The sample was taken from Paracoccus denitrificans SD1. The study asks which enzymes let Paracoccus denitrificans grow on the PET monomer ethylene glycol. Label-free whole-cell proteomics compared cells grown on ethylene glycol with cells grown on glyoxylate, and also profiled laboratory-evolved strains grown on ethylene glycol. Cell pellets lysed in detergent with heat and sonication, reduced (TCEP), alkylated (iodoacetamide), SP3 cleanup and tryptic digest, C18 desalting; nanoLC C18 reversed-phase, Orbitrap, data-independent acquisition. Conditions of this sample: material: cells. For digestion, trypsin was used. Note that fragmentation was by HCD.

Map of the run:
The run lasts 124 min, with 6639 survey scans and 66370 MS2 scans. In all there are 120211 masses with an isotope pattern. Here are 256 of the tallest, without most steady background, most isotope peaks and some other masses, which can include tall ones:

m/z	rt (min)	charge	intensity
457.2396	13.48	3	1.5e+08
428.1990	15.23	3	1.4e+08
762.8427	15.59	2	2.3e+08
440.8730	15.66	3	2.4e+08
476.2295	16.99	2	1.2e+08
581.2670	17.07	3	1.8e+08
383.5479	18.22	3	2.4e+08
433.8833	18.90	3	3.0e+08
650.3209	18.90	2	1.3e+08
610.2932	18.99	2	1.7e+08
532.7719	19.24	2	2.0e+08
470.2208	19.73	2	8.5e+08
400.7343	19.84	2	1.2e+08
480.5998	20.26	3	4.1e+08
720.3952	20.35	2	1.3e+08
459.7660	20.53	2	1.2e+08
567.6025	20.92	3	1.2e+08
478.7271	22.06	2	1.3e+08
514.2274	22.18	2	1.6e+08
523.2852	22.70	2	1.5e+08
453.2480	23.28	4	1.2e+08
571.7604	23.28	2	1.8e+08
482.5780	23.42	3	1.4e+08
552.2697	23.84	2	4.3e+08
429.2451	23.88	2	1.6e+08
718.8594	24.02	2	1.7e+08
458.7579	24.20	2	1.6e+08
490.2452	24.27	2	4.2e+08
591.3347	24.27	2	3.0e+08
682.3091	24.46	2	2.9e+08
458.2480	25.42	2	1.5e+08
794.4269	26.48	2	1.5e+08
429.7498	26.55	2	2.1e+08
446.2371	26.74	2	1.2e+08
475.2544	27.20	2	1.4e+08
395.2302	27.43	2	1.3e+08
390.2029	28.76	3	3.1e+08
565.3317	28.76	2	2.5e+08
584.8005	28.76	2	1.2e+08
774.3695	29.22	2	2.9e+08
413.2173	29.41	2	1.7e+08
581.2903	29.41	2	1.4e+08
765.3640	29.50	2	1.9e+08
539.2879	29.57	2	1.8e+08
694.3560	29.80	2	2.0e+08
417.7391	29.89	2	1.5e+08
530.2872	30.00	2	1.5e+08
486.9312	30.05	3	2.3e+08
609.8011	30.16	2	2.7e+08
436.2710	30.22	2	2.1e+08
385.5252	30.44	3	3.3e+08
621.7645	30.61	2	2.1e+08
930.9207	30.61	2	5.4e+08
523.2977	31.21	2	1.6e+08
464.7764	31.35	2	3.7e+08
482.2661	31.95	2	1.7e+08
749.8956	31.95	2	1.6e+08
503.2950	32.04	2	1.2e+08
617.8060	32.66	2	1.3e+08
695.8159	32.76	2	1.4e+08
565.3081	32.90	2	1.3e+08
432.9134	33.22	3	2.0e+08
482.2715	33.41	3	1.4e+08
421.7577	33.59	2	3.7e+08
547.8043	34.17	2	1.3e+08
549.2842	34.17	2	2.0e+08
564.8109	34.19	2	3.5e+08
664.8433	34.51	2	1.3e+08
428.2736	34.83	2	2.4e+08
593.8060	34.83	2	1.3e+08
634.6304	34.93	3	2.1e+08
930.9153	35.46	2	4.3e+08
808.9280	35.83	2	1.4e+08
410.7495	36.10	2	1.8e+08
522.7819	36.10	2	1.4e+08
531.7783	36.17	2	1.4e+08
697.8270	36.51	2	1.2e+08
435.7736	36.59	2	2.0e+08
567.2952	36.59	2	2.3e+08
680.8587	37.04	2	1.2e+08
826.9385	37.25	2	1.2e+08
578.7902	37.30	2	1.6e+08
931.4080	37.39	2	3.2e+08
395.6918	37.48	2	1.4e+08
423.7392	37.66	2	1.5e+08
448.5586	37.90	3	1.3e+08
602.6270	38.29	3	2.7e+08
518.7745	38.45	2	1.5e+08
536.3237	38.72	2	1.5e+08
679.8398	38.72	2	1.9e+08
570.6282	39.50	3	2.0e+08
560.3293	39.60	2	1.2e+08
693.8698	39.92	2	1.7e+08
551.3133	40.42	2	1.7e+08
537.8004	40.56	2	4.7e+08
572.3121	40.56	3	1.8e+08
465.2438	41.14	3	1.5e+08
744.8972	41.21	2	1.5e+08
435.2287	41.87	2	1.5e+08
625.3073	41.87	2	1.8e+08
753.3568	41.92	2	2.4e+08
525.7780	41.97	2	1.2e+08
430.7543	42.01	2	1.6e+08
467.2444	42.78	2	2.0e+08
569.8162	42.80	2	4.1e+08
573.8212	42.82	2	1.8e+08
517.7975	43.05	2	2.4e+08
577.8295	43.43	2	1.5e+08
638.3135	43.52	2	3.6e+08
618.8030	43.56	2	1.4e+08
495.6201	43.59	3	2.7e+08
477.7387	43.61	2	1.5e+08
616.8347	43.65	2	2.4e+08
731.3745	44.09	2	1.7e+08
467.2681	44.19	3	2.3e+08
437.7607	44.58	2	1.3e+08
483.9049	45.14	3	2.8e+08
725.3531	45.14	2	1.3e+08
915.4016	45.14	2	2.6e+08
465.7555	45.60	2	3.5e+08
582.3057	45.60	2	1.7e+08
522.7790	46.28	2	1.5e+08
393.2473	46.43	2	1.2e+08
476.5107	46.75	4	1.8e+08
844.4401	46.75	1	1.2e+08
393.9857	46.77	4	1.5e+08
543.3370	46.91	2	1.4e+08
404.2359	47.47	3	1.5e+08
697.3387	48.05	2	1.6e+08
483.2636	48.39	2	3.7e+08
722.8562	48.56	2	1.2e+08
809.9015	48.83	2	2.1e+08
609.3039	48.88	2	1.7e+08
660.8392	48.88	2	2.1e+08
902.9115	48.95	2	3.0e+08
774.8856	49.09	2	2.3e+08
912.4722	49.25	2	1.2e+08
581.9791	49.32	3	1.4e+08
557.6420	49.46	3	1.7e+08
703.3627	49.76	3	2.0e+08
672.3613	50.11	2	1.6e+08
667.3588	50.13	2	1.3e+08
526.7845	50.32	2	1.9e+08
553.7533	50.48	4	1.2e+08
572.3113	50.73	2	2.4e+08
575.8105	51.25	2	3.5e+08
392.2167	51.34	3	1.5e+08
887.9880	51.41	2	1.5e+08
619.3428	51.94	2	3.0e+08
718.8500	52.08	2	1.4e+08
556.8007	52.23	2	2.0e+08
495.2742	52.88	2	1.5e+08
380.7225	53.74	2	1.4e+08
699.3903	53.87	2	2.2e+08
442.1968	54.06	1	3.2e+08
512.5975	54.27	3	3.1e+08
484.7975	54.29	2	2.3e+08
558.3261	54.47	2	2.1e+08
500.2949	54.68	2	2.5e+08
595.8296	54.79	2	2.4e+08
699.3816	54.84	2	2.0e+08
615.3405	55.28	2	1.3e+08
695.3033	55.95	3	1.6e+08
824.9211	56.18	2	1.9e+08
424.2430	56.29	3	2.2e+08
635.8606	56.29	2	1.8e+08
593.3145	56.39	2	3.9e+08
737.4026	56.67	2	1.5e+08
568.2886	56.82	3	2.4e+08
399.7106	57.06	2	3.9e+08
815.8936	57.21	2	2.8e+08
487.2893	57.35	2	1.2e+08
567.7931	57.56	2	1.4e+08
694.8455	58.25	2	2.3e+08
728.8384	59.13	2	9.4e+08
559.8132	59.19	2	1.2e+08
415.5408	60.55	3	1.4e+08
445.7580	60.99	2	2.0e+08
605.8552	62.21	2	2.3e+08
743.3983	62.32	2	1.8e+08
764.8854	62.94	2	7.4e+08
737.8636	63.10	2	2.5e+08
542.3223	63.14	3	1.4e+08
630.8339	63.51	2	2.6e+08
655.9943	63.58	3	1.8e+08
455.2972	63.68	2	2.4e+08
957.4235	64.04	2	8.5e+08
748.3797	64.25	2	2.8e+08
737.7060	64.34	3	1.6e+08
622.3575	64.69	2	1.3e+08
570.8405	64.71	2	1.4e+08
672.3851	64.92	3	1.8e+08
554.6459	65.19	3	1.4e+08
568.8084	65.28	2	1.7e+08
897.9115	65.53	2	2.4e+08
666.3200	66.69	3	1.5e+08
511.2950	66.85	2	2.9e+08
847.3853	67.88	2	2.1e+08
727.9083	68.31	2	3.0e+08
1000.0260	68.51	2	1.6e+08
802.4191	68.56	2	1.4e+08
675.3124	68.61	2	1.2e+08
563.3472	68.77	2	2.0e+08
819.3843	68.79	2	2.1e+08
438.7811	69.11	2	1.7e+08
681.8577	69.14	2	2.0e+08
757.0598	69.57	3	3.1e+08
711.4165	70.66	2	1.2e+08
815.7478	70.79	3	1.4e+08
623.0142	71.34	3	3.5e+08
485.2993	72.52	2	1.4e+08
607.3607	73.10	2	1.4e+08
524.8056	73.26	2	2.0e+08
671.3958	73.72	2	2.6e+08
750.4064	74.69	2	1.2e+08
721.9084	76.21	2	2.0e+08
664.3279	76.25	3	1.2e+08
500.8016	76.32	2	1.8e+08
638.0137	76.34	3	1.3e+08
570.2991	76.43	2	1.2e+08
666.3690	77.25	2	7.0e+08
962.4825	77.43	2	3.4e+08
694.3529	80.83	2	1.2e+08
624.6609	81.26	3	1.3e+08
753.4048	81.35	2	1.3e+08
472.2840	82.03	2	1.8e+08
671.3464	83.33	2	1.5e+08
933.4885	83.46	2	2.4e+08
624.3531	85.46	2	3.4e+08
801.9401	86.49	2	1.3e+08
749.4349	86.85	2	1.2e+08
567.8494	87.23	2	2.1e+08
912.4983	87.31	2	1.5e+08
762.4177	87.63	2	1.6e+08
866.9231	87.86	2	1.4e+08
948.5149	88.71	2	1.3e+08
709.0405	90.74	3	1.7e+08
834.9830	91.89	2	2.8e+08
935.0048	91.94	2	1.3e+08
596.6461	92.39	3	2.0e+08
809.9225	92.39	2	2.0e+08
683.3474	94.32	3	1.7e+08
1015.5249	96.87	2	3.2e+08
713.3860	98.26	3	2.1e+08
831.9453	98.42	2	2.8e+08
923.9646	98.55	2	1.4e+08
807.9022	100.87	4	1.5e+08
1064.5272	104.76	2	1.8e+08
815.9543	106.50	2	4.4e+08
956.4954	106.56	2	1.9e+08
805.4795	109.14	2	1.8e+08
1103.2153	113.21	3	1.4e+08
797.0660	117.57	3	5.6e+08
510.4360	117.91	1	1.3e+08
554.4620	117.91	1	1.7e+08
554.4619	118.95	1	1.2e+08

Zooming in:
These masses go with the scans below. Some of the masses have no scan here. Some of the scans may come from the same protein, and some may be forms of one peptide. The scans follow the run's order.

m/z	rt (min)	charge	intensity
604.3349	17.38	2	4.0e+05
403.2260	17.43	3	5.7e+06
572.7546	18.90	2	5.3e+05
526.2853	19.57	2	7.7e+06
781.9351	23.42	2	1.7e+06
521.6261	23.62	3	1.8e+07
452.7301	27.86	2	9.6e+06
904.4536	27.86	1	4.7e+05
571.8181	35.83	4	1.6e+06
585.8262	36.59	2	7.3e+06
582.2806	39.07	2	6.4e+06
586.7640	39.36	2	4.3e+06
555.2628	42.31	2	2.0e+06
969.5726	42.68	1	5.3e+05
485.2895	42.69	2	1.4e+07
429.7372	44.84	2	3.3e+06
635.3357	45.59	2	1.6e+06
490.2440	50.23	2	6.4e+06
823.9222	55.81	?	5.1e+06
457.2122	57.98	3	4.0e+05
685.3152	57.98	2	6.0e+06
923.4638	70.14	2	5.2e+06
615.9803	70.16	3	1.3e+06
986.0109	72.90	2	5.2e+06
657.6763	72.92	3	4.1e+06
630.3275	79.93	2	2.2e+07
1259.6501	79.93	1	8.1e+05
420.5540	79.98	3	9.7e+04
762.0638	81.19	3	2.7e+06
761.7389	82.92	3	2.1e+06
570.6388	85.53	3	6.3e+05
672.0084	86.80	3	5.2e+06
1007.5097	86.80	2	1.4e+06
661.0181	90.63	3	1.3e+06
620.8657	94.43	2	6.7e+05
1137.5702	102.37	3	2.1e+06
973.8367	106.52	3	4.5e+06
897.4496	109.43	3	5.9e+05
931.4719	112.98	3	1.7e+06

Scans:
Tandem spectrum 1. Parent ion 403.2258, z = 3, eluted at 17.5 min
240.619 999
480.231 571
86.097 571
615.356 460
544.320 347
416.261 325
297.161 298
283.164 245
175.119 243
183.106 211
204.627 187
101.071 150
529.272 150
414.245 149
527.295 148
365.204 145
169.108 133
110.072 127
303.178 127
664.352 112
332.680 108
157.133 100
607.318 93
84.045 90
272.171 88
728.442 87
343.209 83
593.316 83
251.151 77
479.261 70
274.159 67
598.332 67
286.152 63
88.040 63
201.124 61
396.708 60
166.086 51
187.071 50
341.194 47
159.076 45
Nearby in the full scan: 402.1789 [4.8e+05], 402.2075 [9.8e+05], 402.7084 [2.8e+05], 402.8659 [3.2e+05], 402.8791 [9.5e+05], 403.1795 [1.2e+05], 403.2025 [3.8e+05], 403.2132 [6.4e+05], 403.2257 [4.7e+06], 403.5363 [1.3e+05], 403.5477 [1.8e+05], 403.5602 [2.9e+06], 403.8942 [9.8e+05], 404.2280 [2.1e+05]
Fragment assignments:
240.62 b4^2
480.23 b4
86.10 imm. L/I
615.36 y5
544.32 y4
416.26 y3
297.16 b5^2
175.12 y1
183.11 b3^2
101.07 imm. Q
527.30 y4-17
365.20 b3
110.07 imm. H
303.18 y2
664.35 b6
332.68 b6^2
84.05 imm. Q-17
728.44 y6
593.32 b5
598.33 y5-17
286.15 y2-17
88.04 imm. D
396.71 b7^2
ID: RAHDLAQLQR [99%]

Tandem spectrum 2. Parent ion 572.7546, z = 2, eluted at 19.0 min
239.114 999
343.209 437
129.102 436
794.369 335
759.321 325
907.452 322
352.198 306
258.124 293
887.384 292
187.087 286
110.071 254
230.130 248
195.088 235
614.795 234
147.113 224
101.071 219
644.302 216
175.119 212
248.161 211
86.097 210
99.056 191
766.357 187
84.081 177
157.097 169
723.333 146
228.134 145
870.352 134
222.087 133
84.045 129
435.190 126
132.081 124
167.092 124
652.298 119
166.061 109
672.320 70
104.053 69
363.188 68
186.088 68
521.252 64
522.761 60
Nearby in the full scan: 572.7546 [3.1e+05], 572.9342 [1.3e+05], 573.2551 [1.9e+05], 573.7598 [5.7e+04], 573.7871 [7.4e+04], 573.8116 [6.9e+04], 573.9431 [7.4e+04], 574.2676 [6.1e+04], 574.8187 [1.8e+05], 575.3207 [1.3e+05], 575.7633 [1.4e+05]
Fragment assignments:
343.21 y3
759.32 y7
258.12 b2
887.38 y8
230.13 a2
101.07 imm. Q
644.30 y6
175.12 y1
870.35 y8-17
84.05 imm. E-18
435.19 y8-18^2
ID: AWQDGEDPAR [99%]

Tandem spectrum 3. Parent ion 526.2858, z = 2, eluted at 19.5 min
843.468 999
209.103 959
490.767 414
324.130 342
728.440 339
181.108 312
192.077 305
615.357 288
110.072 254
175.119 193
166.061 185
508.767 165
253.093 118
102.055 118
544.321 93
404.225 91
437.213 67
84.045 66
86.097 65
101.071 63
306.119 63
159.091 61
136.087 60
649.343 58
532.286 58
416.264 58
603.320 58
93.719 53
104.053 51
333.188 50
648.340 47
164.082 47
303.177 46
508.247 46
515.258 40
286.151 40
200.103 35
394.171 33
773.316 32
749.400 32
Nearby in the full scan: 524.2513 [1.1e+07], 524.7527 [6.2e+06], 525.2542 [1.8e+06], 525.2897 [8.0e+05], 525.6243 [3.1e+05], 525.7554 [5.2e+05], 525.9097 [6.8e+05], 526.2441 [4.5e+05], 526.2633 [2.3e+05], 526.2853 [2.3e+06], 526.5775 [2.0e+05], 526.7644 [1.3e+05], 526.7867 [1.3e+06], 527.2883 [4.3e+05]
Relative to scan 1, this peptide measures about 156.10 Da lighter. Recurring here: that scan's y1, y2, y3, y4, y5 and y6. Moved by the same mass: scan 1's b3 to 209.10 (b2 here), b4 to 324.13 (b3 here), b5 to 437.21 (b4 here), b6 to 508.25 (b5 here).
Fragment assignments:
843.47 y7
209.10 b2
490.77 y8^2
324.13 b3
728.44 y6
181.11 a2
615.36 y5
110.07 imm. H
175.12 y1
253.09 internal HD
544.32 y4
437.21 b4
84.05 imm. Q-17
86.10 imm. L/I
101.07 imm. Q
306.12 b3-18
416.26 y3
303.18 y2
508.25 b5
286.15 y2-17
200.10 internal AQ
749.40 b7
ID: AHDLAQLQR [99%]

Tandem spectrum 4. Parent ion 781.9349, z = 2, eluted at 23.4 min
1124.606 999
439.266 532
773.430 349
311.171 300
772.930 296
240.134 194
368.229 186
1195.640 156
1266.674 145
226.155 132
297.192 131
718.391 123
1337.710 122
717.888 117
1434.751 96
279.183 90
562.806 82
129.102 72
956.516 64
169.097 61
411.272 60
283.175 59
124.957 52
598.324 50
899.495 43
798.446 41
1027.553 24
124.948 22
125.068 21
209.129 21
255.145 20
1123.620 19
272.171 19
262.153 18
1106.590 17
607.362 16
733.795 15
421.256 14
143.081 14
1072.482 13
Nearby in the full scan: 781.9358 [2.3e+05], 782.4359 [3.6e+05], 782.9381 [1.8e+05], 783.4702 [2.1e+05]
Fragment assignments:
1124.61 y12
439.27 b5
773.43 parent-17^2
311.17 internal PAAA
772.93 parent-18^2
240.13 internal PAA
368.23 b4
1195.64 y13
1266.67 y14
226.16 b2
297.19 b3
718.39 y16^2 M+1
1337.71 y15
717.89 y16^2
279.18 b3-18
562.81 y12^2
956.52 y10
169.10 internal PA
411.27 a5
598.32 y13^2
899.50 y9
798.45 y8
1027.55 y11
209.13 b2-17
255.15 y2-17
272.17 y2
1106.59 b13-17
607.36 b7
421.26 b5-18
143.08 internal AA
ID: KPAAAPAGTGSTLPAPR [99%]

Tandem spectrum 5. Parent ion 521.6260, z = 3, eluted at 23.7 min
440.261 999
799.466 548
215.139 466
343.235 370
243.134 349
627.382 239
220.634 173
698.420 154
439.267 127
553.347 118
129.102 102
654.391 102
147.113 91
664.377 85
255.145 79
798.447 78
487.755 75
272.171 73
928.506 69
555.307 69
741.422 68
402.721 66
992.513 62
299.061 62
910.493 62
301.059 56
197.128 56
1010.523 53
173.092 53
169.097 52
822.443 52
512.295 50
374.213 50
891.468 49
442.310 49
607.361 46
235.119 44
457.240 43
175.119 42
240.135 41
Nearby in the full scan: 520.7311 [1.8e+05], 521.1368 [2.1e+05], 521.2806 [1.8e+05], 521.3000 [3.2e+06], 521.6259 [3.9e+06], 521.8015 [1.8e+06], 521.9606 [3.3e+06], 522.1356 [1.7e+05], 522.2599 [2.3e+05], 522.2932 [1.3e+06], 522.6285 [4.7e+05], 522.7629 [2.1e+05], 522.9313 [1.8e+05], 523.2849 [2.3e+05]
Same neutral mass as scan 4, at another charge and at about the same time. The peaks in common include that scan's b5, b7, y2 and y8.
Fragment assignments:
440.26 y4
215.14 internal TL
220.63 y4^2
439.27 b5
553.35 y5
654.39 y6
664.38 b8
255.15 y2-17
798.45 y8
272.17 y2
741.42 y7
402.72 b10-18^2
992.51 b12-18
197.13 internal TL-18
1010.52 b12
169.10 internal PA
822.44 b10
374.21 b9-18^2
891.47 b11-18
607.36 b7
175.12 y1
240.14 internal PAA
ID: KPAAAPAGTGSTLPAPR [99%]

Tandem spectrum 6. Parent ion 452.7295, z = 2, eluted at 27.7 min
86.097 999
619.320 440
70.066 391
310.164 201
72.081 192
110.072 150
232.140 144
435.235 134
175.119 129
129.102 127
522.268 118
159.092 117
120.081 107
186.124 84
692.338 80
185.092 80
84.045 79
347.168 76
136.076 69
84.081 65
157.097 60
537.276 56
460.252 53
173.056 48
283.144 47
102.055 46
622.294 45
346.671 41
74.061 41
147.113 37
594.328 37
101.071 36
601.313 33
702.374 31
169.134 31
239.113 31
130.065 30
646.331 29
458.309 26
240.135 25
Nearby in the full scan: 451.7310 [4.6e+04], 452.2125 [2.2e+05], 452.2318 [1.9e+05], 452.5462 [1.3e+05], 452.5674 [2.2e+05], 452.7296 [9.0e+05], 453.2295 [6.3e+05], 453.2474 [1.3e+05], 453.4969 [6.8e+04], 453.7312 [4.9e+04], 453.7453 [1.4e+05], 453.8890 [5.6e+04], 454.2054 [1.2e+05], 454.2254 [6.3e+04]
Fragment assignments:
86.10 imm. L/I
619.32 y5
70.07 imm. P
310.16 y5^2
435.24 y3
175.12 y1
522.27 y4
185.09 internal PS
136.08 imm. Y
157.10 internal PS-28
173.06 b2
601.31 y5-18
ID: GDLPSPYR [99%]

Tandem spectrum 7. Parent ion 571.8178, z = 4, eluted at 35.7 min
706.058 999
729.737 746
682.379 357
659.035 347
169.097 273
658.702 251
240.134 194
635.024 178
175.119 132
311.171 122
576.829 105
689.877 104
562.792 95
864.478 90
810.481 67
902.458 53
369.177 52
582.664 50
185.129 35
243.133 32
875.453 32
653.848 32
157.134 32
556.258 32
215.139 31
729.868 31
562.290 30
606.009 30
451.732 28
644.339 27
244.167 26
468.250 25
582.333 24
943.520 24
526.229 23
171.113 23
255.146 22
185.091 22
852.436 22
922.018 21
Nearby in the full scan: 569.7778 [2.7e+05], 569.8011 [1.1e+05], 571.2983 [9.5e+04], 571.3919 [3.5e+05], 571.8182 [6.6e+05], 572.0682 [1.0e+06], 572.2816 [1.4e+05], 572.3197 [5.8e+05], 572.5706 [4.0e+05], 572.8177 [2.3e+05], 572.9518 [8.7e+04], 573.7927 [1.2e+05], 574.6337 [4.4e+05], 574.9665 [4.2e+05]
Fragment assignments: no ion series assigned
ID: none found

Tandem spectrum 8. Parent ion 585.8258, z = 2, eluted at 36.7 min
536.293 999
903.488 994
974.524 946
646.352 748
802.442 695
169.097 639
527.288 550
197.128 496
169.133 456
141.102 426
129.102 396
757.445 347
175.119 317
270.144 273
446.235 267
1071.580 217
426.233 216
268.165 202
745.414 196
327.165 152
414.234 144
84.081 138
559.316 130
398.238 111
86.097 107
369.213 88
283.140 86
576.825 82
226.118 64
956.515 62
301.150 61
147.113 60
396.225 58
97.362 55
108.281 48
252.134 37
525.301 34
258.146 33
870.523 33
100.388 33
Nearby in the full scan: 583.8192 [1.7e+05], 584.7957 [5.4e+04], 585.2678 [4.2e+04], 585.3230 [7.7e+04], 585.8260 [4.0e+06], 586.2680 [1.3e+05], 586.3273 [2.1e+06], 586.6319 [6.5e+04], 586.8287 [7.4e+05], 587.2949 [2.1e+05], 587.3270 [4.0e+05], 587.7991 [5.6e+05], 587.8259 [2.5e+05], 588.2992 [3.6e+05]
Fragment assignments:
536.29 y11^2
903.49 y9
974.52 y10
646.35 y6
802.44 y8
169.10 internal PA
527.29 y11-18^2
197.13 b2
169.13 a2
141.10 internal PA-28
175.12 y1
270.14 internal PAT
446.24 y4
1071.58 y11
426.23 b5
268.17 b3
745.41 y7
327.17 internal PATG
559.32 y5
398.24 a5
86.10 imm. L/I
369.21 b4
576.83 parent-18^2
956.52 y10-18
252.13 internal PAT-18
525.30 b6
258.15 internal TGV
ID: VPATGVSIGVDR [99%]

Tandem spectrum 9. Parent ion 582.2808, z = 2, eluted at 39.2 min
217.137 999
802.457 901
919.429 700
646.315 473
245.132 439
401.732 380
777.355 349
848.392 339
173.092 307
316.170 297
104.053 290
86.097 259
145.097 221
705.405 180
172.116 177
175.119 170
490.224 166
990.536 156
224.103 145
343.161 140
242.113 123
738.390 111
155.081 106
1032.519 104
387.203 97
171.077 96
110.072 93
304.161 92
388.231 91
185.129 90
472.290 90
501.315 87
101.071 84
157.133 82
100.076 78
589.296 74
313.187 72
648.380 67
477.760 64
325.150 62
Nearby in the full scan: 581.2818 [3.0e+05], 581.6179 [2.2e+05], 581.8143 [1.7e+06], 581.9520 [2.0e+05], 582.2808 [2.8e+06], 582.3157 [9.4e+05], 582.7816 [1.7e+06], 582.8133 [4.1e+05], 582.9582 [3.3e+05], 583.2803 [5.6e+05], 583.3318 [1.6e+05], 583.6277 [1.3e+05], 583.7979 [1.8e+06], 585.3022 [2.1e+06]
Fragment assignments:
217.14 a2
919.43 y9
646.32 y6
245.13 b2
777.36 y7
848.39 y8
316.17 b3
104.05 imm. M
86.10 imm. L/I
175.12 y1
490.22 y4
343.16 internal GVGE
1032.52 y10
387.20 b4
304.16 y2
185.13 internal LA
157.13 internal LA-28
589.30 y5
ID: MLAAMGVGEER [99%]
Probably co-isolated: ATSTPGFIVNR/2 at m/z 581.81, with b2 173.09, y3 388.23, y4 501.32, y5 648.38, y6 705.41, y7 802.46, y9 990.54

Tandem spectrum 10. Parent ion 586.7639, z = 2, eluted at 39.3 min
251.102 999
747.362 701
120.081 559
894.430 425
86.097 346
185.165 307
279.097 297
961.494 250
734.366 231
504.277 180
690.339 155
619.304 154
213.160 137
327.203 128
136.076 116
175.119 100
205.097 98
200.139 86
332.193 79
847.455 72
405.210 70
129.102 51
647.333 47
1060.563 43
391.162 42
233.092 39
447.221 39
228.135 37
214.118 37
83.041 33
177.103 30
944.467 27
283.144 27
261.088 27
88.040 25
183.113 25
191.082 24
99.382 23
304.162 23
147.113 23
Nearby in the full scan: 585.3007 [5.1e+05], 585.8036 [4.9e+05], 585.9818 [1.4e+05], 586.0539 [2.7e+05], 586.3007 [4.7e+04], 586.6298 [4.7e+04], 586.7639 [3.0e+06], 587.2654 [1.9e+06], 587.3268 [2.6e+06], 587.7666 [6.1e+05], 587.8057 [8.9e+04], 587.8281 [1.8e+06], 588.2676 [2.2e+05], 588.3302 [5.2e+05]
Fragment assignments:
251.10 a2
747.36 y7
120.08 imm. F
894.43 y8
279.10 b2
504.28 y4
690.34 y6
619.30 y5
136.08 imm. Y
175.12 y1
205.10 internal FG
405.21 y3
391.16 internal FGAD
177.10 internal FG-28
261.09 b2-18
88.04 a1
304.16 y2
ID: DYFGADVTER [99%]

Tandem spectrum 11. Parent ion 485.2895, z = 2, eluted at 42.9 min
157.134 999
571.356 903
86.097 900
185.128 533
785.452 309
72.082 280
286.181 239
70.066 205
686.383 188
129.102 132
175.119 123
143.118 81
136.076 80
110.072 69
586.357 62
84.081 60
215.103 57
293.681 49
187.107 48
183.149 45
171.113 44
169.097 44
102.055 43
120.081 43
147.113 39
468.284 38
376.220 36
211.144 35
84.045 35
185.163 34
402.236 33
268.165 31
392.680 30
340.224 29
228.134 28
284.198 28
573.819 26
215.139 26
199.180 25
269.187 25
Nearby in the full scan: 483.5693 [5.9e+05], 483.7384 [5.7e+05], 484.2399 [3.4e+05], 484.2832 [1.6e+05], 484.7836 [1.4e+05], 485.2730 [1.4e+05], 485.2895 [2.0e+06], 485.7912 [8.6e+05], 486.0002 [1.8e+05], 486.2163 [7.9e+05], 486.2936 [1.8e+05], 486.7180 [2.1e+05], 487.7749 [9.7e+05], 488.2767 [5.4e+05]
Fragment assignments:
157.13 a2
571.36 y5
86.10 imm. L/I
185.13 b2
785.45 y7
72.08 imm. V
286.18 y5^2
70.07 imm. P
686.38 y6
175.12 y1
215.10 internal VD
187.11 internal VD-28
284.20 b3
ID: AIVDPSIVR [99%]

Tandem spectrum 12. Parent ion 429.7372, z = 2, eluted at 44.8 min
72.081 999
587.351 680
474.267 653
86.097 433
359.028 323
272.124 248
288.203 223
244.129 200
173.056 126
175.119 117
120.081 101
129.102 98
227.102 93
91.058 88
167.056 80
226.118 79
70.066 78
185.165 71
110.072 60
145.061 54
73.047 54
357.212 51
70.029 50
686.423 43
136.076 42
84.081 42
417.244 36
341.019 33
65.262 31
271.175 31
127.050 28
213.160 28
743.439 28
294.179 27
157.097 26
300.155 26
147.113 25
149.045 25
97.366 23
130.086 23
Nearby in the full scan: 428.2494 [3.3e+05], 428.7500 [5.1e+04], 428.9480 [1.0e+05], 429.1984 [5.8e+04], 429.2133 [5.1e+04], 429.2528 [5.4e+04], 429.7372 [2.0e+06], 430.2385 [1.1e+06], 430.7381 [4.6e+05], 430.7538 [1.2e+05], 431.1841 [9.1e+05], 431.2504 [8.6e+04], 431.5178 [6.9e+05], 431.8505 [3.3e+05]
Fragment assignments:
72.08 imm. V
587.35 y5
474.27 y4
86.10 imm. L/I
272.12 b3
244.13 a3
173.06 b2
175.12 y1
129.10 internal GV-28
185.17 internal VL-28
145.06 a2
686.42 y6
213.16 internal VL
743.44 y7
294.18 y5^2
157.10 internal GV
300.16 internal EAV
ID: DGVLEAVR [70%]

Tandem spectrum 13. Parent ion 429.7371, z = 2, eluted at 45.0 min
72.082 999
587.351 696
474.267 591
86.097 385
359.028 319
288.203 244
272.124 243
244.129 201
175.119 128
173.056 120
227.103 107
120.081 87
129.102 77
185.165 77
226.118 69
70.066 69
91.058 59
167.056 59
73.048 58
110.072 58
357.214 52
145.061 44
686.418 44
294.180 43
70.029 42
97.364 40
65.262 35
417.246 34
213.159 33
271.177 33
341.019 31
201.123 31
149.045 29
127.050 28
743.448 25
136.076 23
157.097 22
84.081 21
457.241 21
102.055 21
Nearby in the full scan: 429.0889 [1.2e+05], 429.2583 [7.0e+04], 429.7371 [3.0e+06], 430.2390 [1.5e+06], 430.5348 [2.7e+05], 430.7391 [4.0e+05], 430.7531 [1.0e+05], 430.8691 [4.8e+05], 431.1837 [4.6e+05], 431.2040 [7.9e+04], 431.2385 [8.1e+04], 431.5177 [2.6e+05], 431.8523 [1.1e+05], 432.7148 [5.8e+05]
Fragment assignments:
72.08 imm. V
587.35 y5
474.27 y4
86.10 imm. L/I
272.12 b3
244.13 a3
175.12 y1
173.06 b2
129.10 internal GV-28
185.17 internal VL-28
145.06 a2
686.42 y6
294.18 y5^2
213.16 internal VL
743.45 y7
157.10 internal GV
457.24 y4-17
102.06 imm. E
ID: DGVLEAVR [70%]

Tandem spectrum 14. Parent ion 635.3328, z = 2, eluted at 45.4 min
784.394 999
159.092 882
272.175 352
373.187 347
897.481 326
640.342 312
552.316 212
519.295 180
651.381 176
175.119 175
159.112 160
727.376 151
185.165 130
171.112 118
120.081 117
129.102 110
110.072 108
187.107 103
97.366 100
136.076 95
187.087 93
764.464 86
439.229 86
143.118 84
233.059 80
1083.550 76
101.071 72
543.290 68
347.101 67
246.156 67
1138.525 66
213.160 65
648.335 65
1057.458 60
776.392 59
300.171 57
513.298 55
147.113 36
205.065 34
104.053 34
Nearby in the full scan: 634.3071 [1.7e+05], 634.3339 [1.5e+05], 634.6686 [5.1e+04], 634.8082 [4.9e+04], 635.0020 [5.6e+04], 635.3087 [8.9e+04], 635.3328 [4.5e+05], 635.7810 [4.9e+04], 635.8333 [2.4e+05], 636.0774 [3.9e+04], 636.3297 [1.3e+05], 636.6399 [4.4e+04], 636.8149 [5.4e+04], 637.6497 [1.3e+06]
Fragment assignments:
784.39 y8
159.09 imm. W
272.18 internal WI-28
373.19 b3
897.48 y9
640.34 y6
175.12 y1
159.11 a2
727.38 b7
187.11 b2
1083.55 y10
543.29 b5
246.16 y2
300.17 internal WI
ID: SVWIGSPPAEAR [99%]
Probably co-isolated: VAINHSGTDGGQLVITYR/3 at m/z 634.33, with b2 171.11, y3 439.23, y4 552.32, y5 651.38, y6 764.46

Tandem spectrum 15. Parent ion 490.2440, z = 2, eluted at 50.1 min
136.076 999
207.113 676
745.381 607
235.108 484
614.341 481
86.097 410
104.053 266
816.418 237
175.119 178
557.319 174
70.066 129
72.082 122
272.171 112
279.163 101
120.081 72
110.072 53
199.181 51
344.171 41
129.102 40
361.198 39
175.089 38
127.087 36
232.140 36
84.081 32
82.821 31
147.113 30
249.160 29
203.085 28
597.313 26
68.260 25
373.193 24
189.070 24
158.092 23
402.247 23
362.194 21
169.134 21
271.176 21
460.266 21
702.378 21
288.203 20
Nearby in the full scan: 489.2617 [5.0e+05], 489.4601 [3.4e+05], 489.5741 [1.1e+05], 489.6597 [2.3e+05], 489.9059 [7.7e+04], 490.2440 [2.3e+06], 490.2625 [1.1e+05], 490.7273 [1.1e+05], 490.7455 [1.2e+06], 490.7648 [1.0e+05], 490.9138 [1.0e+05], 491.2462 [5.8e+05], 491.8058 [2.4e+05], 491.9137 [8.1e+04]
Fragment assignments:
136.08 imm. Y
207.11 a2
745.38 y6
235.11 b2
614.34 y5
104.05 imm. M
816.42 y7
175.12 y1
557.32 y4
70.07 imm. P
72.08 imm. V
279.16 y4^2
344.17 y2-17
361.20 y2
175.09 internal AM-28
203.09 internal AM
597.31 y5-17
373.19 y6^2
189.07 internal MG
158.09 y1-17
460.27 y3
ID: YAMGPVWR [99%]

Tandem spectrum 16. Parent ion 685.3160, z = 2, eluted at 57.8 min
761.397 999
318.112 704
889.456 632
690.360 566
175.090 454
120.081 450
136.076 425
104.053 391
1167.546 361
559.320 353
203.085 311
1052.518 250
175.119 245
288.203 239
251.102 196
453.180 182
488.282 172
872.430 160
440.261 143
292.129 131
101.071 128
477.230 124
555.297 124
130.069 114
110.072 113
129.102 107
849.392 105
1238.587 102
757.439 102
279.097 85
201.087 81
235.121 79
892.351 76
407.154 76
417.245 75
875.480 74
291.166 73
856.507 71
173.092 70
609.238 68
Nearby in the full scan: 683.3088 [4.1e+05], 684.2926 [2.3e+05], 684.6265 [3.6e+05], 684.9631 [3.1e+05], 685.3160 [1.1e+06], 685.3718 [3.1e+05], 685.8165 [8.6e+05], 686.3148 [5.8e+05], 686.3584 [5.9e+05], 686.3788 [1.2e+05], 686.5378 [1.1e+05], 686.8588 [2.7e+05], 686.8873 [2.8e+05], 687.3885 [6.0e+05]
Fragment assignments:
761.40 y7
318.11 b3
889.46 y8
690.36 y6
175.09 a2
136.08 imm. Y
104.05 imm. M
1167.55 y10
559.32 y5
203.09 b2
1052.52 y9
175.12 y1
288.20 y2
251.10 internal DY-28
488.28 y4
872.43 y8-17
292.13 internal YQ
101.07 imm. Q
1238.59 y11
279.10 internal DY
201.09 internal AE
407.15 internal DYQ
417.25 y3
173.09 internal AE-28
609.24 b5
ID: MADYQAMAAELR [99%]

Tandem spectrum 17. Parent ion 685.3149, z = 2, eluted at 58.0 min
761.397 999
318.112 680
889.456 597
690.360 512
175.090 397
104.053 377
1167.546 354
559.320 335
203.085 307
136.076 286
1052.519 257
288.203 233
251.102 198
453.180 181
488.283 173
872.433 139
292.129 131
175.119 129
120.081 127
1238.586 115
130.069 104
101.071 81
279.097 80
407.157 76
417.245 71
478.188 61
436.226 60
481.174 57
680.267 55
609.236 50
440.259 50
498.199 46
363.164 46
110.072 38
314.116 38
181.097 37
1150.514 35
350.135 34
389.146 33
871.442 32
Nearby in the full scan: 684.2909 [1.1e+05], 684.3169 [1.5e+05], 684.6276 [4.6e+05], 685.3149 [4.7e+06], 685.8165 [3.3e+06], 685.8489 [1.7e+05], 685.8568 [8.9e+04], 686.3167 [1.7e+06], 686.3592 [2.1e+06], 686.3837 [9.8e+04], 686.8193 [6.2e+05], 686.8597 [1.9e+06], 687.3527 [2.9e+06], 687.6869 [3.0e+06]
The same precursor as scan 16 and at about the same time. Recurring here: that scan's y4, y5, y6, y7, y8, y9, y10 and y11.
Fragment assignments:
761.40 y7
318.11 b3
889.46 y8
690.36 y6
175.09 a2
104.05 imm. M
1167.55 y10
559.32 y5
203.09 b2
136.08 imm. Y
1052.52 y9
288.20 y2
251.10 internal DY-28
453.18 a4
488.28 y4
872.43 y8-17
292.13 internal YQ
175.12 y1
1238.59 y11
101.07 imm. Q
279.10 internal DY
407.16 internal DYQ
417.25 y3
436.23 y8-18^2
481.17 b4
680.27 b6
609.24 b5
363.16 internal YQA
1150.51 y10-17
350.14 internal ADY
871.44 y8-18
ID: MADYQAMAAELR [99%]

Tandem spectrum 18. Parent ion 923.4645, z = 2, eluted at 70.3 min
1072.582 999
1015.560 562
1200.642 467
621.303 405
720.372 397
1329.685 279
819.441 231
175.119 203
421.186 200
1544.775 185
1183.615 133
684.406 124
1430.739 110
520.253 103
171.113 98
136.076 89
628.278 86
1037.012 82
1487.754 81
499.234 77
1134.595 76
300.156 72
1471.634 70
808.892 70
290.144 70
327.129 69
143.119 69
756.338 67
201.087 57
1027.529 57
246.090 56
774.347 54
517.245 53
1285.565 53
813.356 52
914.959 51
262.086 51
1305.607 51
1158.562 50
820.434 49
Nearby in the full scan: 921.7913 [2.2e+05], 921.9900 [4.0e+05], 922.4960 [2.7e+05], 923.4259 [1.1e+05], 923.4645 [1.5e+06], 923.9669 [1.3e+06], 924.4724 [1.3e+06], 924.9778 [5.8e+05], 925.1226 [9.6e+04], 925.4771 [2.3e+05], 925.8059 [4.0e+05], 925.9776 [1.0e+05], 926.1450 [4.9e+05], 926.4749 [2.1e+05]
Fragment assignments:
1072.58 y10
1015.56 y9
1200.64 y11
621.30 y5
720.37 y6
1329.69 y12
819.44 y7
175.12 y1
421.19 y3
1544.78 y15
1183.62 y11-17
1430.74 y13
520.25 y4
171.11 b2
628.28 b7-18
1487.75 y14
499.23 b6-18
290.14 y2
143.12 a2
756.34 b8-18
246.09 internal MGG
774.35 b8
517.25 b6
813.36 b9-18
914.96 parent-17^2
ID: GLMGGTEQGPVVVTVMDR [99%]

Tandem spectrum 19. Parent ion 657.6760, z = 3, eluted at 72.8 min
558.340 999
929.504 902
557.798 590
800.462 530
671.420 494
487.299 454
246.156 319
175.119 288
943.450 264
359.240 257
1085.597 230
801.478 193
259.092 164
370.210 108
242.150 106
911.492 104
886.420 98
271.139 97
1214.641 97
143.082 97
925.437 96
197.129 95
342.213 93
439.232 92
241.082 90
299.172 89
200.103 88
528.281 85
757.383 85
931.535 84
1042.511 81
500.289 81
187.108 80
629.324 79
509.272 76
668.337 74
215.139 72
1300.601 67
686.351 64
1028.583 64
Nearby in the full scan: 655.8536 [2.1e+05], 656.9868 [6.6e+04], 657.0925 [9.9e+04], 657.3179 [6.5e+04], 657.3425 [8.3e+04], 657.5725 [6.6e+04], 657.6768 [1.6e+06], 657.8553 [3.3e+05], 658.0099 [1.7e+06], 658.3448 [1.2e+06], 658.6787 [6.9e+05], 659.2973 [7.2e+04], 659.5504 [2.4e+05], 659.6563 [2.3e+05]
Fragment assignments:
558.34 y5
929.50 y8
800.46 y7
671.42 y6
487.30 y4
246.16 y2
175.12 y1
943.45 b12
359.24 y3
1085.60 y10
259.09 internal EE
370.21 b5
242.15 b3
911.49 y8-18
886.42 b11
1214.64 y11
143.08 b2
925.44 b12-18
342.21 y3-17
439.23 b6-18
241.08 internal EE-18
299.17 b4
200.10 internal AQ
528.28 b7
757.38 b10
1042.51 b13
629.32 b8
668.34 b9-18
1300.60 b15
686.35 b9
1028.58 y9
ID: AAVGASATGAEGVEELAQIAR [99%]

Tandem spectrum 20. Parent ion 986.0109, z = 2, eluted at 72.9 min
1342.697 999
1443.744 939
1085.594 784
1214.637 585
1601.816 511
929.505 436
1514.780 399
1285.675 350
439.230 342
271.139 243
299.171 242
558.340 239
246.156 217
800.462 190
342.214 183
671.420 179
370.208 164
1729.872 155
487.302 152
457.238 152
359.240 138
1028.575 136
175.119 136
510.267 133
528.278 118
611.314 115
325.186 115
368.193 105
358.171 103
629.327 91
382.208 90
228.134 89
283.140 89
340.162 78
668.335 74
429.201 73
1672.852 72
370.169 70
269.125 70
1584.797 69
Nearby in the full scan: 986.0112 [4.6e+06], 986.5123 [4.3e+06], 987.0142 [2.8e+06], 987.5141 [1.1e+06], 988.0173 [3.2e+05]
Same neutral mass as scan 19, at another charge and at about the same time. Recurring here: scan 19's y4, y5, y6, y7, y8, y9, y10 and y11.
Fragment assignments:
1342.70 y13
1443.74 y14
1085.59 y10
1214.64 y11
1601.82 y16
929.51 y8
1514.78 y15
1285.68 y12
439.23 b6-18
299.17 b4
558.34 y5
246.16 y2
800.46 y7
342.21 y3-17
671.42 y6
370.21 b5
1729.87 y18
487.30 y4
457.24 b6
359.24 y3
1028.58 y9
175.12 y1
510.27 b7-18
528.28 b7
611.31 b8-18
629.33 b8
228.13 internal AVG
668.34 b9-18
1672.85 y17
1584.80 y16-17
ID: AAVGASATGAEGVEELAQIAR [99%]

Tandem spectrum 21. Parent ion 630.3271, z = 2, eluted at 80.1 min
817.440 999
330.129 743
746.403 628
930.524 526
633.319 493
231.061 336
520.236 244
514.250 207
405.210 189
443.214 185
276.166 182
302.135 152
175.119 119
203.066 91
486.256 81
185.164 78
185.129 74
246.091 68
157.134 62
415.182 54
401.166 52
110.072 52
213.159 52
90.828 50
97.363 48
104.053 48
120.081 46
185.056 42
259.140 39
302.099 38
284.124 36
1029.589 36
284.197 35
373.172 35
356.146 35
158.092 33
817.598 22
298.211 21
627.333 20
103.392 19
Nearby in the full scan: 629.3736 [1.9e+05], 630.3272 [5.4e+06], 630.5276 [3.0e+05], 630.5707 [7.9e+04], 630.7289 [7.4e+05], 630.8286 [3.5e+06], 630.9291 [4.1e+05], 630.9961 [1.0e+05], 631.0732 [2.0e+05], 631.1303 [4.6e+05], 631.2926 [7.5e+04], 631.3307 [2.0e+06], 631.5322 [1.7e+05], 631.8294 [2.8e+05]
Fragment assignments:
817.44 y7
330.13 b3
746.40 y6
930.52 y8
633.32 y5
231.06 b2
520.24 y4
514.25 b5
405.21 y3
443.21 b4
276.17 y2
302.14 a3
175.12 y1
203.07 a2
486.26 a5
185.16 internal VL-28
185.13 internal LA
157.13 internal LA-28
213.16 internal VL
259.14 y2-17
1029.59 y9
284.20 internal VLA
158.09 y1-17
298.21 internal LAI
627.33 b6
ID: DDVLAILDETR [99%]

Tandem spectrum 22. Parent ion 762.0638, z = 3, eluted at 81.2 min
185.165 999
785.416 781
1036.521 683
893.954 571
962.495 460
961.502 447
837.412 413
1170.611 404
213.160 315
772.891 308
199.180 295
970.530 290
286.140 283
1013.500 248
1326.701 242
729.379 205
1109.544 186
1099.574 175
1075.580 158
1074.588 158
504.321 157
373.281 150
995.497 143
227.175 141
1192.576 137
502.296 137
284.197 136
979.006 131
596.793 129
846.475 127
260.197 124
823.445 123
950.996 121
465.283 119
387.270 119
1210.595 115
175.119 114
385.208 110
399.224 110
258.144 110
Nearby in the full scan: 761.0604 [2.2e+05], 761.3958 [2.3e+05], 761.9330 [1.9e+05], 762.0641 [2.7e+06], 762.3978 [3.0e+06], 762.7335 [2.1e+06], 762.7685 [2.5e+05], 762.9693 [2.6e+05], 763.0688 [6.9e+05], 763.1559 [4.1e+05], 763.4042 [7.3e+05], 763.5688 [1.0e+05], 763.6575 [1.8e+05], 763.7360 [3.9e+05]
Fragment assignments:
185.17 a2
785.42 y7
1036.52 y20^2
893.95 y17^2
837.41 y16^2
1170.61 y11
213.16 b2
772.89 y15^2
199.18 internal IL-28
970.53 y9
286.14 internal LN[Deamidated]G
1326.70 y13
729.38 y14^2
1099.57 y10
227.18 internal IL
502.30 y4
284.20 internal GIL
979.01 y19^2
387.27 y3
175.12 y1
385.21 b4
399.22 internal LN[Deamidated]GI
ID: VLN[Deamidated]GILESMGVAEGKPADDVLR [99%]

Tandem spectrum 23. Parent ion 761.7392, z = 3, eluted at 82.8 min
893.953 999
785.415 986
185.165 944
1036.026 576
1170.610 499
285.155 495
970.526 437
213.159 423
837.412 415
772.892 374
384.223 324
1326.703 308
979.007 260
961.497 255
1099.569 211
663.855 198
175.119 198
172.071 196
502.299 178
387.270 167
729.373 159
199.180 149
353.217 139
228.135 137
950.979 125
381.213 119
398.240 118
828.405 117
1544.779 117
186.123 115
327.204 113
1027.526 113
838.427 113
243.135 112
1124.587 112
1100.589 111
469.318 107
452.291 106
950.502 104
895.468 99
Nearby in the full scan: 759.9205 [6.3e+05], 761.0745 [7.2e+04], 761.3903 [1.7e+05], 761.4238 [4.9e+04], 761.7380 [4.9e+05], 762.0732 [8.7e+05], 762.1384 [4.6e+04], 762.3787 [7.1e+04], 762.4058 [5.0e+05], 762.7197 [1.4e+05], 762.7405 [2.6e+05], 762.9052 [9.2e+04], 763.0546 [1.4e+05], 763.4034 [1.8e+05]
Against scan 22, the neutral mass is about 0.97 Da lighter. Recurring here: that scan's y10, y11, y13, y14^2, y15^2, y16^2, y17^2 and y19^2. Moved by the same mass, divided by the ion's charge: scan 22's b4 to 384.22, y20^2 to 1036.03.
Fragment assignments:
893.95 y17^2
785.42 y7
185.17 a2
1036.03 y20^2
1170.61 y11
285.16 internal LNG
970.53 y9
213.16 b2
837.41 y16^2
772.89 y15^2
384.22 b4
1326.70 y13
979.01 y19^2
1099.57 y10
663.86 y13^2
175.12 y1
172.07 internal NG
502.30 y4
387.27 y3
729.37 y14^2
228.14 internal LN
398.24 internal LNGI
828.41 y16-18^2
1544.78 y15
186.12 internal GK
327.20 b3
243.14 internal LE
950.50 y18^2
ID: VLNGILESMGVAEGKPADDVLR [99%]

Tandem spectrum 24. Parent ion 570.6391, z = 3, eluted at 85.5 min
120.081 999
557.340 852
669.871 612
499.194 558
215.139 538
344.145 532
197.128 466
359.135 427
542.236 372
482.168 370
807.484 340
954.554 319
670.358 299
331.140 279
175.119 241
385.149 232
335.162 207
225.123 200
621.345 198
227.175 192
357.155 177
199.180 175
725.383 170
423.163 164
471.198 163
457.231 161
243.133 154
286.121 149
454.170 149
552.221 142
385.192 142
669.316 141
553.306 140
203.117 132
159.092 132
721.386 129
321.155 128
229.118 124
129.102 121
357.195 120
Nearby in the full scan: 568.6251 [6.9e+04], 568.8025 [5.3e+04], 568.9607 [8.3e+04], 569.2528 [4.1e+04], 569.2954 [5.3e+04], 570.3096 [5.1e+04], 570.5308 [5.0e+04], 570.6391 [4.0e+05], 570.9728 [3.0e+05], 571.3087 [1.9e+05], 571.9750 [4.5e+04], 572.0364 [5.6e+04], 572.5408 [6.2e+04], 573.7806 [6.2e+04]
Fragment assignments:
120.08 imm. F
557.34 y5
669.87 y12^2
215.14 a2
807.48 y7
954.55 y8
175.12 y1
225.12 b2-18
621.35 y11^2
725.38 y13-18^2
243.13 b2
286.12 internal PGM
385.19 internal PGMV
669.32 internal PGMVFH
ID: ELEPGMVFHLPATLR [99%]

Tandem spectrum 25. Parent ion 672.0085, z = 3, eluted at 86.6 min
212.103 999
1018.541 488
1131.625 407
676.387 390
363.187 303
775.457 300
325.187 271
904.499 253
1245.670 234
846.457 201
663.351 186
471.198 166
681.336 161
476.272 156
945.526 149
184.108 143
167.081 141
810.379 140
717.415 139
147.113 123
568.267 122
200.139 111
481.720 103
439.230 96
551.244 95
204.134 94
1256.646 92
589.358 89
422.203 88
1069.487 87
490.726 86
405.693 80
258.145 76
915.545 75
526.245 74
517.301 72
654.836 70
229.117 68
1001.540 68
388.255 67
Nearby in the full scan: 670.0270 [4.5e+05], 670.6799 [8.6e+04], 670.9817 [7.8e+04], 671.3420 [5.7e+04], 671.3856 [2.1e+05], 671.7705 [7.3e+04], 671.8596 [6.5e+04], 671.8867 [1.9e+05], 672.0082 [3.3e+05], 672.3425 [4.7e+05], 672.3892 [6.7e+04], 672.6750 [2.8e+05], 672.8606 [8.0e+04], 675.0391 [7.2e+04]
Fragment assignments:
846.46 y8
471.20 b4
681.34 b6
945.53 y9
810.38 b7
717.42 y7
147.11 y1
204.13 y2
1069.49 b10
490.73 b9-18^2
405.69 b7^2
258.15 internal SAV
526.25 b10-18^2
517.30 y5
388.26 y4
ID: HGFEPLETSAVETVEALGK [99%]

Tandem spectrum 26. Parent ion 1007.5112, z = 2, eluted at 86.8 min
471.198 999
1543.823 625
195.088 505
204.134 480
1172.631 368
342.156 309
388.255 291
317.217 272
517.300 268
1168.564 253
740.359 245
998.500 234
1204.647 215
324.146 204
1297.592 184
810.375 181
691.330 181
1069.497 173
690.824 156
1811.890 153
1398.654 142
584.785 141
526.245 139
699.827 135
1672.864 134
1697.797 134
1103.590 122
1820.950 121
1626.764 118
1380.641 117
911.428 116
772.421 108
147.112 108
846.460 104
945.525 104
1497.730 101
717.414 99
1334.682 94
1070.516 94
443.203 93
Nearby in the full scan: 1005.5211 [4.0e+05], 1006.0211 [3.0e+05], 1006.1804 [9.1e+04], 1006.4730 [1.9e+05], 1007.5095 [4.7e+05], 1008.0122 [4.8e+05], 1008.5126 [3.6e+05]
Same neutral mass as scan 25, in a different charge state and at about the same time. The peaks in common include that scan's b10, y1, y2, y4, y5, y7, y8 and y9.
Fragment assignments:
471.20 b4
1543.82 y15
195.09 b2
204.13 y2
342.16 b3
388.26 y4
317.22 y3
517.30 y5
1168.56 b11
740.36 b14-18^2
998.50 parent-18^2
1204.65 y12
324.15 b3-18
1297.59 b12
810.38 b7
691.33 b13-18^2 M+1
1069.50 b10
690.82 b13-18^2
1398.65 b13
584.79 b11^2
526.25 b10-18^2
699.83 b13^2
1672.86 y16
1697.80 b16
1103.59 y11
1626.76 b15
1380.64 b13-18
911.43 b8
772.42 y15^2
147.11 y1
846.46 y8
945.53 y9
1497.73 b14
717.41 y7
443.20 a4
ID: HGFEPLETSAVETVEALGK [99%]

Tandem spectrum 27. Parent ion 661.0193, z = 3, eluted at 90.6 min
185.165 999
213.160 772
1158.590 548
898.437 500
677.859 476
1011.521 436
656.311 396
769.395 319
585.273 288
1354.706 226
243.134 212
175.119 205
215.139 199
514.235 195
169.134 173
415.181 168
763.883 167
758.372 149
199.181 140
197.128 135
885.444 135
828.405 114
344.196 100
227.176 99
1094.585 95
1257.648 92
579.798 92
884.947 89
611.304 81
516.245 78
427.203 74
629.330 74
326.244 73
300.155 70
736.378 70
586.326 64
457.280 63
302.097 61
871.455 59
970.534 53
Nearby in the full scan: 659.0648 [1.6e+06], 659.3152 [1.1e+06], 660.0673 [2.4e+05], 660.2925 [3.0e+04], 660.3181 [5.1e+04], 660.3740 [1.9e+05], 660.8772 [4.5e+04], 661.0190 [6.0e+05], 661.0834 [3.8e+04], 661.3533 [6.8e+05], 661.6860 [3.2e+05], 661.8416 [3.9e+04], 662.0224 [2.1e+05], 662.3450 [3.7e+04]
Fragment assignments:
185.17 a2
213.16 b2
1158.59 y10
898.44 y8
677.86 y12^2
1011.52 y9
656.31 y6
769.40 y7
585.27 y5
1354.71 y12
243.13 internal LE
175.12 y1
215.14 internal LE-28
514.24 y4
169.13 internal PV-28
415.18 internal LEGD
763.88 y14^2
199.18 internal LL-28
197.13 internal PV
885.44 y16^2 M+1
828.41 y15^2
344.20 internal PVF
227.18 internal LL
1257.65 y11
579.80 y10^2
884.95 y16^2
427.20 y3
629.33 y11^2
326.24 b3
300.16 internal LEG
586.33 internal PVFLE
457.28 internal PVFL
302.10 internal EGD
ID: VLLEGDPVFLELAASHDR [99%]

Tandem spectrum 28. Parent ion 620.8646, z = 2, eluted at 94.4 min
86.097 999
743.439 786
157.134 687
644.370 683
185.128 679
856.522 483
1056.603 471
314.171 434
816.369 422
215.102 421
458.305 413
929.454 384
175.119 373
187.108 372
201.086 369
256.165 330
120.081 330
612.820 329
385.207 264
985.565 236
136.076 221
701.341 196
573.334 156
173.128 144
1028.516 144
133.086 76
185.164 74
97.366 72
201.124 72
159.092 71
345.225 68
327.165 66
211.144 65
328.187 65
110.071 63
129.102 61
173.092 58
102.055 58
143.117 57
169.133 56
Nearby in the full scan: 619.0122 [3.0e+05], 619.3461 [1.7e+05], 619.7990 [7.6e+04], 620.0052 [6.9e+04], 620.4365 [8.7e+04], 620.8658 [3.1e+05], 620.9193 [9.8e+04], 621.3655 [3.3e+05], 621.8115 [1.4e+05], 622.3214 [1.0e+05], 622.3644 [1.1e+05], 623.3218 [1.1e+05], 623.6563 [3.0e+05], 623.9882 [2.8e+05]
Fragment assignments:
86.10 imm. L/I
743.44 y7
157.13 a2
644.37 y6
185.13 b2
856.52 y8
1056.60 y10
314.17 internal LAE
458.31 y4
175.12 y1
201.09 internal AE
256.17 b3
385.21 b4
985.57 y9
573.33 y5
345.23 y3
173.09 internal AE-28
102.06 imm. E
ID: ALAELVADLGIR [99%]

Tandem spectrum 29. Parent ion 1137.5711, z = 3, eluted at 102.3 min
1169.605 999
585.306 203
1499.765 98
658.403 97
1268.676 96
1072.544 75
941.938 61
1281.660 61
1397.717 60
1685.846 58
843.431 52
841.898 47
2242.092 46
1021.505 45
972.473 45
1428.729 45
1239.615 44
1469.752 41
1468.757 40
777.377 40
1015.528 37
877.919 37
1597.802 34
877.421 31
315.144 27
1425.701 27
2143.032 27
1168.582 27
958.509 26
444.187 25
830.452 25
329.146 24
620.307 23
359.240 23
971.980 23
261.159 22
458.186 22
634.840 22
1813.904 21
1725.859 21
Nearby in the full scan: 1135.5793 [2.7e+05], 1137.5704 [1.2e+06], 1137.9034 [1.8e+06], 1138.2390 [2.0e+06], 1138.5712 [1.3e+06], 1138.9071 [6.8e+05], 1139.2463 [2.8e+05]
Fragment assignments:
1169.61 y12
585.31 y12^2
1499.77 b14
658.40 y5
1268.68 y13
1281.66 b12
1397.72 y14
1685.85 b15
843.43 b7
2242.09 b20
972.47 b17^2 M+1
1428.73 b13
1469.75 y15 M+1
1468.76 y15
1015.53 y10
1597.80 y16
315.14 internal WQ
2143.03 b19
958.51 y9
444.19 internal WQE
830.45 y7
329.15 internal QEA
359.24 y3
971.98 b17^2
261.16 b2
458.19 internal QEAE
634.84 y13^2
1813.90 b16
1725.86 y17
ID: FLPDVDRPNAGVFAWQEAEVPGGGAGDWLALR [99%]

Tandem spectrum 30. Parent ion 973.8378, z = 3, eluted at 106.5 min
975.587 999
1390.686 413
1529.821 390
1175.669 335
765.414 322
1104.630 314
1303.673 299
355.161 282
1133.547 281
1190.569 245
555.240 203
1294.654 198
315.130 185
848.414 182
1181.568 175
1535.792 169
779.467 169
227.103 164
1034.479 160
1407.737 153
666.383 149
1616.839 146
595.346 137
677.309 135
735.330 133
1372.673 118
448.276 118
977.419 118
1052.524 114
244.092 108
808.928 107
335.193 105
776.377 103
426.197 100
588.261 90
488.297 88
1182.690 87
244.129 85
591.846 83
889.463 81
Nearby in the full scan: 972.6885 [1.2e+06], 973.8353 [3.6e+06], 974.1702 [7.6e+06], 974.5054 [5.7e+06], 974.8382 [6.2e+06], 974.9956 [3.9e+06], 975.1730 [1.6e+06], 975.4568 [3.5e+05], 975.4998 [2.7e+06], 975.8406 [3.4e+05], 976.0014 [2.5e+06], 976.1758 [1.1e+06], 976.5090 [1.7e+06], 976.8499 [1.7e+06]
Fragment assignments:
975.59 y9
1390.69 b14
1529.82 y14
1175.67 y11
765.41 y14^2
1104.63 y10
355.16 b3-18
1133.55 b11
1190.57 b12
555.24 internal PEQAE
848.41 b8
779.47 y7
227.10 b2-17
1034.48 b10
666.38 y6
1616.84 y15
595.35 y5
735.33 b7
1372.67 b14-18
448.28 y4
808.93 y15^2
335.19 y3
426.20 internal PEQA
588.26 b6
488.30 y9^2
244.13 b2
ID: KDESGAFIEGVGLSPEQAEPVLAFLTSK [99%]

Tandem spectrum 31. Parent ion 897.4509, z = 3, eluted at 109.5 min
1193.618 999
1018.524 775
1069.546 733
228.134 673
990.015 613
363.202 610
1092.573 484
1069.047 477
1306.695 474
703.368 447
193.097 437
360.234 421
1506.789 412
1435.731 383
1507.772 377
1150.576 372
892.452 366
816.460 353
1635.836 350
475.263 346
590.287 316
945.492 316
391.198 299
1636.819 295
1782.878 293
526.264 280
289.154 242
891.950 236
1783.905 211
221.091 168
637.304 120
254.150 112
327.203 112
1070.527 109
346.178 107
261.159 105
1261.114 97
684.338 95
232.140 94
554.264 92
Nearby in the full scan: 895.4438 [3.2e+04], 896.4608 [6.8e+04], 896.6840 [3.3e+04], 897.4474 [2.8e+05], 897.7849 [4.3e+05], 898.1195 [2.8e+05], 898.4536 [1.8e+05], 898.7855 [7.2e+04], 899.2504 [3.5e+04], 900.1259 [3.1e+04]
Fragment assignments:
1193.62 y10
1018.52 y18^2
1069.55 y19^2 M+1
228.13 b3
990.02 y17^2
363.20 a4
1092.57 y9
1069.05 y19^2
1306.70 y11
703.37 y6
193.10 internal GY-28
360.23 y3
1506.79 y13
1435.73 y12
1150.58 y20^2
892.45 y15^2 M+1
816.46 y7
1635.84 y14
475.26 y4
590.29 y5
945.49 y8
391.20 b4
1782.88 y15
526.26 a5
891.95 y15^2
221.09 internal GY
637.30 b6-18
254.15 internal GPV
232.14 y2
554.26 b5
ID: GLGYYTGPVFEAELTFEILDDKGR [99%]

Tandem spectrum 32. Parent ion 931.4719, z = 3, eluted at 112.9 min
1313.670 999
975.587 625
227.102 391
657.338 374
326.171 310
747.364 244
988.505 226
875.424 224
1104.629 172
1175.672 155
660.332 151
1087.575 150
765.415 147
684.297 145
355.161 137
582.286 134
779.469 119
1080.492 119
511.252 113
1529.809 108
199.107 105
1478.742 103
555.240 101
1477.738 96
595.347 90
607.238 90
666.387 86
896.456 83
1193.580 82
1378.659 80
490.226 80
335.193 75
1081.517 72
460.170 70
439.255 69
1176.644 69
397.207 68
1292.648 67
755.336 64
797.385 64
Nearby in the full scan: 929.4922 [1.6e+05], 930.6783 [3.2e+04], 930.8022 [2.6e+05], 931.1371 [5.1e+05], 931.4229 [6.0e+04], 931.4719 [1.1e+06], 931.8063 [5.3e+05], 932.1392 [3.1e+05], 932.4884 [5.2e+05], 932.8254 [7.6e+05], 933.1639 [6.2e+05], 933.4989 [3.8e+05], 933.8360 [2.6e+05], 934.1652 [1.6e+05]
Fragment assignments:
975.59 y9
326.17 internal EPV
1104.63 y10
1175.67 y11
765.42 y14^2
355.16 internal PEQ
779.47 y7
1529.81 y14
555.24 internal PEQAE
595.35 y5
607.24 b6
666.39 y6
335.19 y3
460.17 b5
439.26 internal EPVL
397.21 internal AEPV
ID: DESGAFIEGVGLSPEQAEPVLAFLTSK as its M+1 isotope [90%]

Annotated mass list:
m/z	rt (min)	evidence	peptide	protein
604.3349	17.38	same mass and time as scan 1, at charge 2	RAHDLAQLQR	Lipopolysaccharide assembly protein A domain-containing protein (A1B8L0)
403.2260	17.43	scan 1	RAHDLAQLQR	Lipopolysaccharide assembly protein A domain-containing protein (A1B8L0)
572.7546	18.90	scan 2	AWQDGEDPAR	Peptidase M24 (A1B7L3)
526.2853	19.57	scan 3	AHDLAQLQR	Lipopolysaccharide assembly protein A domain-containing protein (A1B8L0)
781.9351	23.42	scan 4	KPAAAPAGTGSTLPAPR	Lipopolysaccharide assembly protein A domain-containing protein (A1B8L0)
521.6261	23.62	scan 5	KPAAAPAGTGSTLPAPR	Lipopolysaccharide assembly protein A domain-containing protein (A1B8L0)
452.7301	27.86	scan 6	GDLPSPYR	hisS
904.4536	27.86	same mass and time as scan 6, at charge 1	GDLPSPYR	hisS
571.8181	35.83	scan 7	unknown	-
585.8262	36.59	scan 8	VPATGVSIGVDR	hisS
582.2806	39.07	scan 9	MLAAMGVGEER	hisS
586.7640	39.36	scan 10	DYFGADVTER	hisS
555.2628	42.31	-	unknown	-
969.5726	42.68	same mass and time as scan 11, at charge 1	AIVDPSIVR	hisS
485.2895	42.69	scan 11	AIVDPSIVR	hisS
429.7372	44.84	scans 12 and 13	DGVLEAVR (uncertain)	-
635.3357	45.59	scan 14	SVWIGSPPAEAR	Peptidase M24 (A1B7L3)
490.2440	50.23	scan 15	YAMGPVWR	hisS
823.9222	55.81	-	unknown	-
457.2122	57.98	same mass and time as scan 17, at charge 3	MADYQAMAAELR	hisS
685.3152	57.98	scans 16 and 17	MADYQAMAAELR	hisS
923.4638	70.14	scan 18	GLMGGTEQGPVVVTVMDR	hisS
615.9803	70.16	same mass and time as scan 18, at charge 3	GLMGGTEQGPVVVTVMDR	hisS
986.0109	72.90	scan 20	AAVGASATGAEGVEELAQIAR	hisS
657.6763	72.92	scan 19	AAVGASATGAEGVEELAQIAR	hisS
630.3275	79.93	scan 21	DDVLAILDETR	Lipopolysaccharide assembly protein A domain-containing protein (A1B8L0)
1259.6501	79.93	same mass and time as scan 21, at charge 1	DDVLAILDETR	Lipopolysaccharide assembly protein A domain-containing protein (A1B8L0)
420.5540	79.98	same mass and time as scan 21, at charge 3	DDVLAILDETR	Lipopolysaccharide assembly protein A domain-containing protein (A1B8L0)
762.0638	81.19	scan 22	VLN[Deamidated]GILESMGVAEGKPADDVLR	hisS
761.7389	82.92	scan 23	VLNGILESMGVAEGKPADDVLR	hisS
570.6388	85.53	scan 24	ELEPGMVFHLPATLR	Peptidase M24 (A1B7L3)
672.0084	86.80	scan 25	HGFEPLETSAVETVEALGK	hisS
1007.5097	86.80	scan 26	HGFEPLETSAVETVEALGK	hisS
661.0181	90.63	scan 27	VLLEGDPVFLELAASHDR	Peptidase M24 (A1B7L3)
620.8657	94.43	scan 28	ALAELVADLGIR	Peptidase M24 (A1B7L3)
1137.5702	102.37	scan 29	FLPDVDRPNAGVFAWQEAEVPGGGAGDWLALR	hisS
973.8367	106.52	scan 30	KDESGAFIEGVGLSPEQAEPVLAFLTSK	hisS
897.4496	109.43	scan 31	GLGYYTGPVFEAELTFEILDDKGR	hisS
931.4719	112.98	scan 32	DESGAFIEGVGLSPEQAEPVLAFLTSK as its M+1 isotope	hisS

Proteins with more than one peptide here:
- Scans 1, 3, 4, 5 and 21: 4 peptides of Lipopolysaccharide assembly protein A domain-containing protein (Pden_3788, A1B8L0). These scans cover residues 83-92 and 106-133 of its 133 residues.
- Scans 2, 14, 24, 27 and 28: 5 peptides of Peptidase M24 (Pden_3436, A1B7L3). These scans cover residues 103-124, 240-257, 265-276 and 350-364 of its 397 residues.
- Scans 6, 8, 9, 10, 11, 15, 16, 17, 18, 19, 20, 22, 23, 25, 26, 29, 30, 31 and 32: 15 peptides of Histidine--tRNA ligase (hisS, A1B3C5). These scans cover residues 21-30, 44-94, 110-117, 119-126, 184-205, 227-254, 267-331, 356-367, 376-393 and 396-407 of its 494 residues.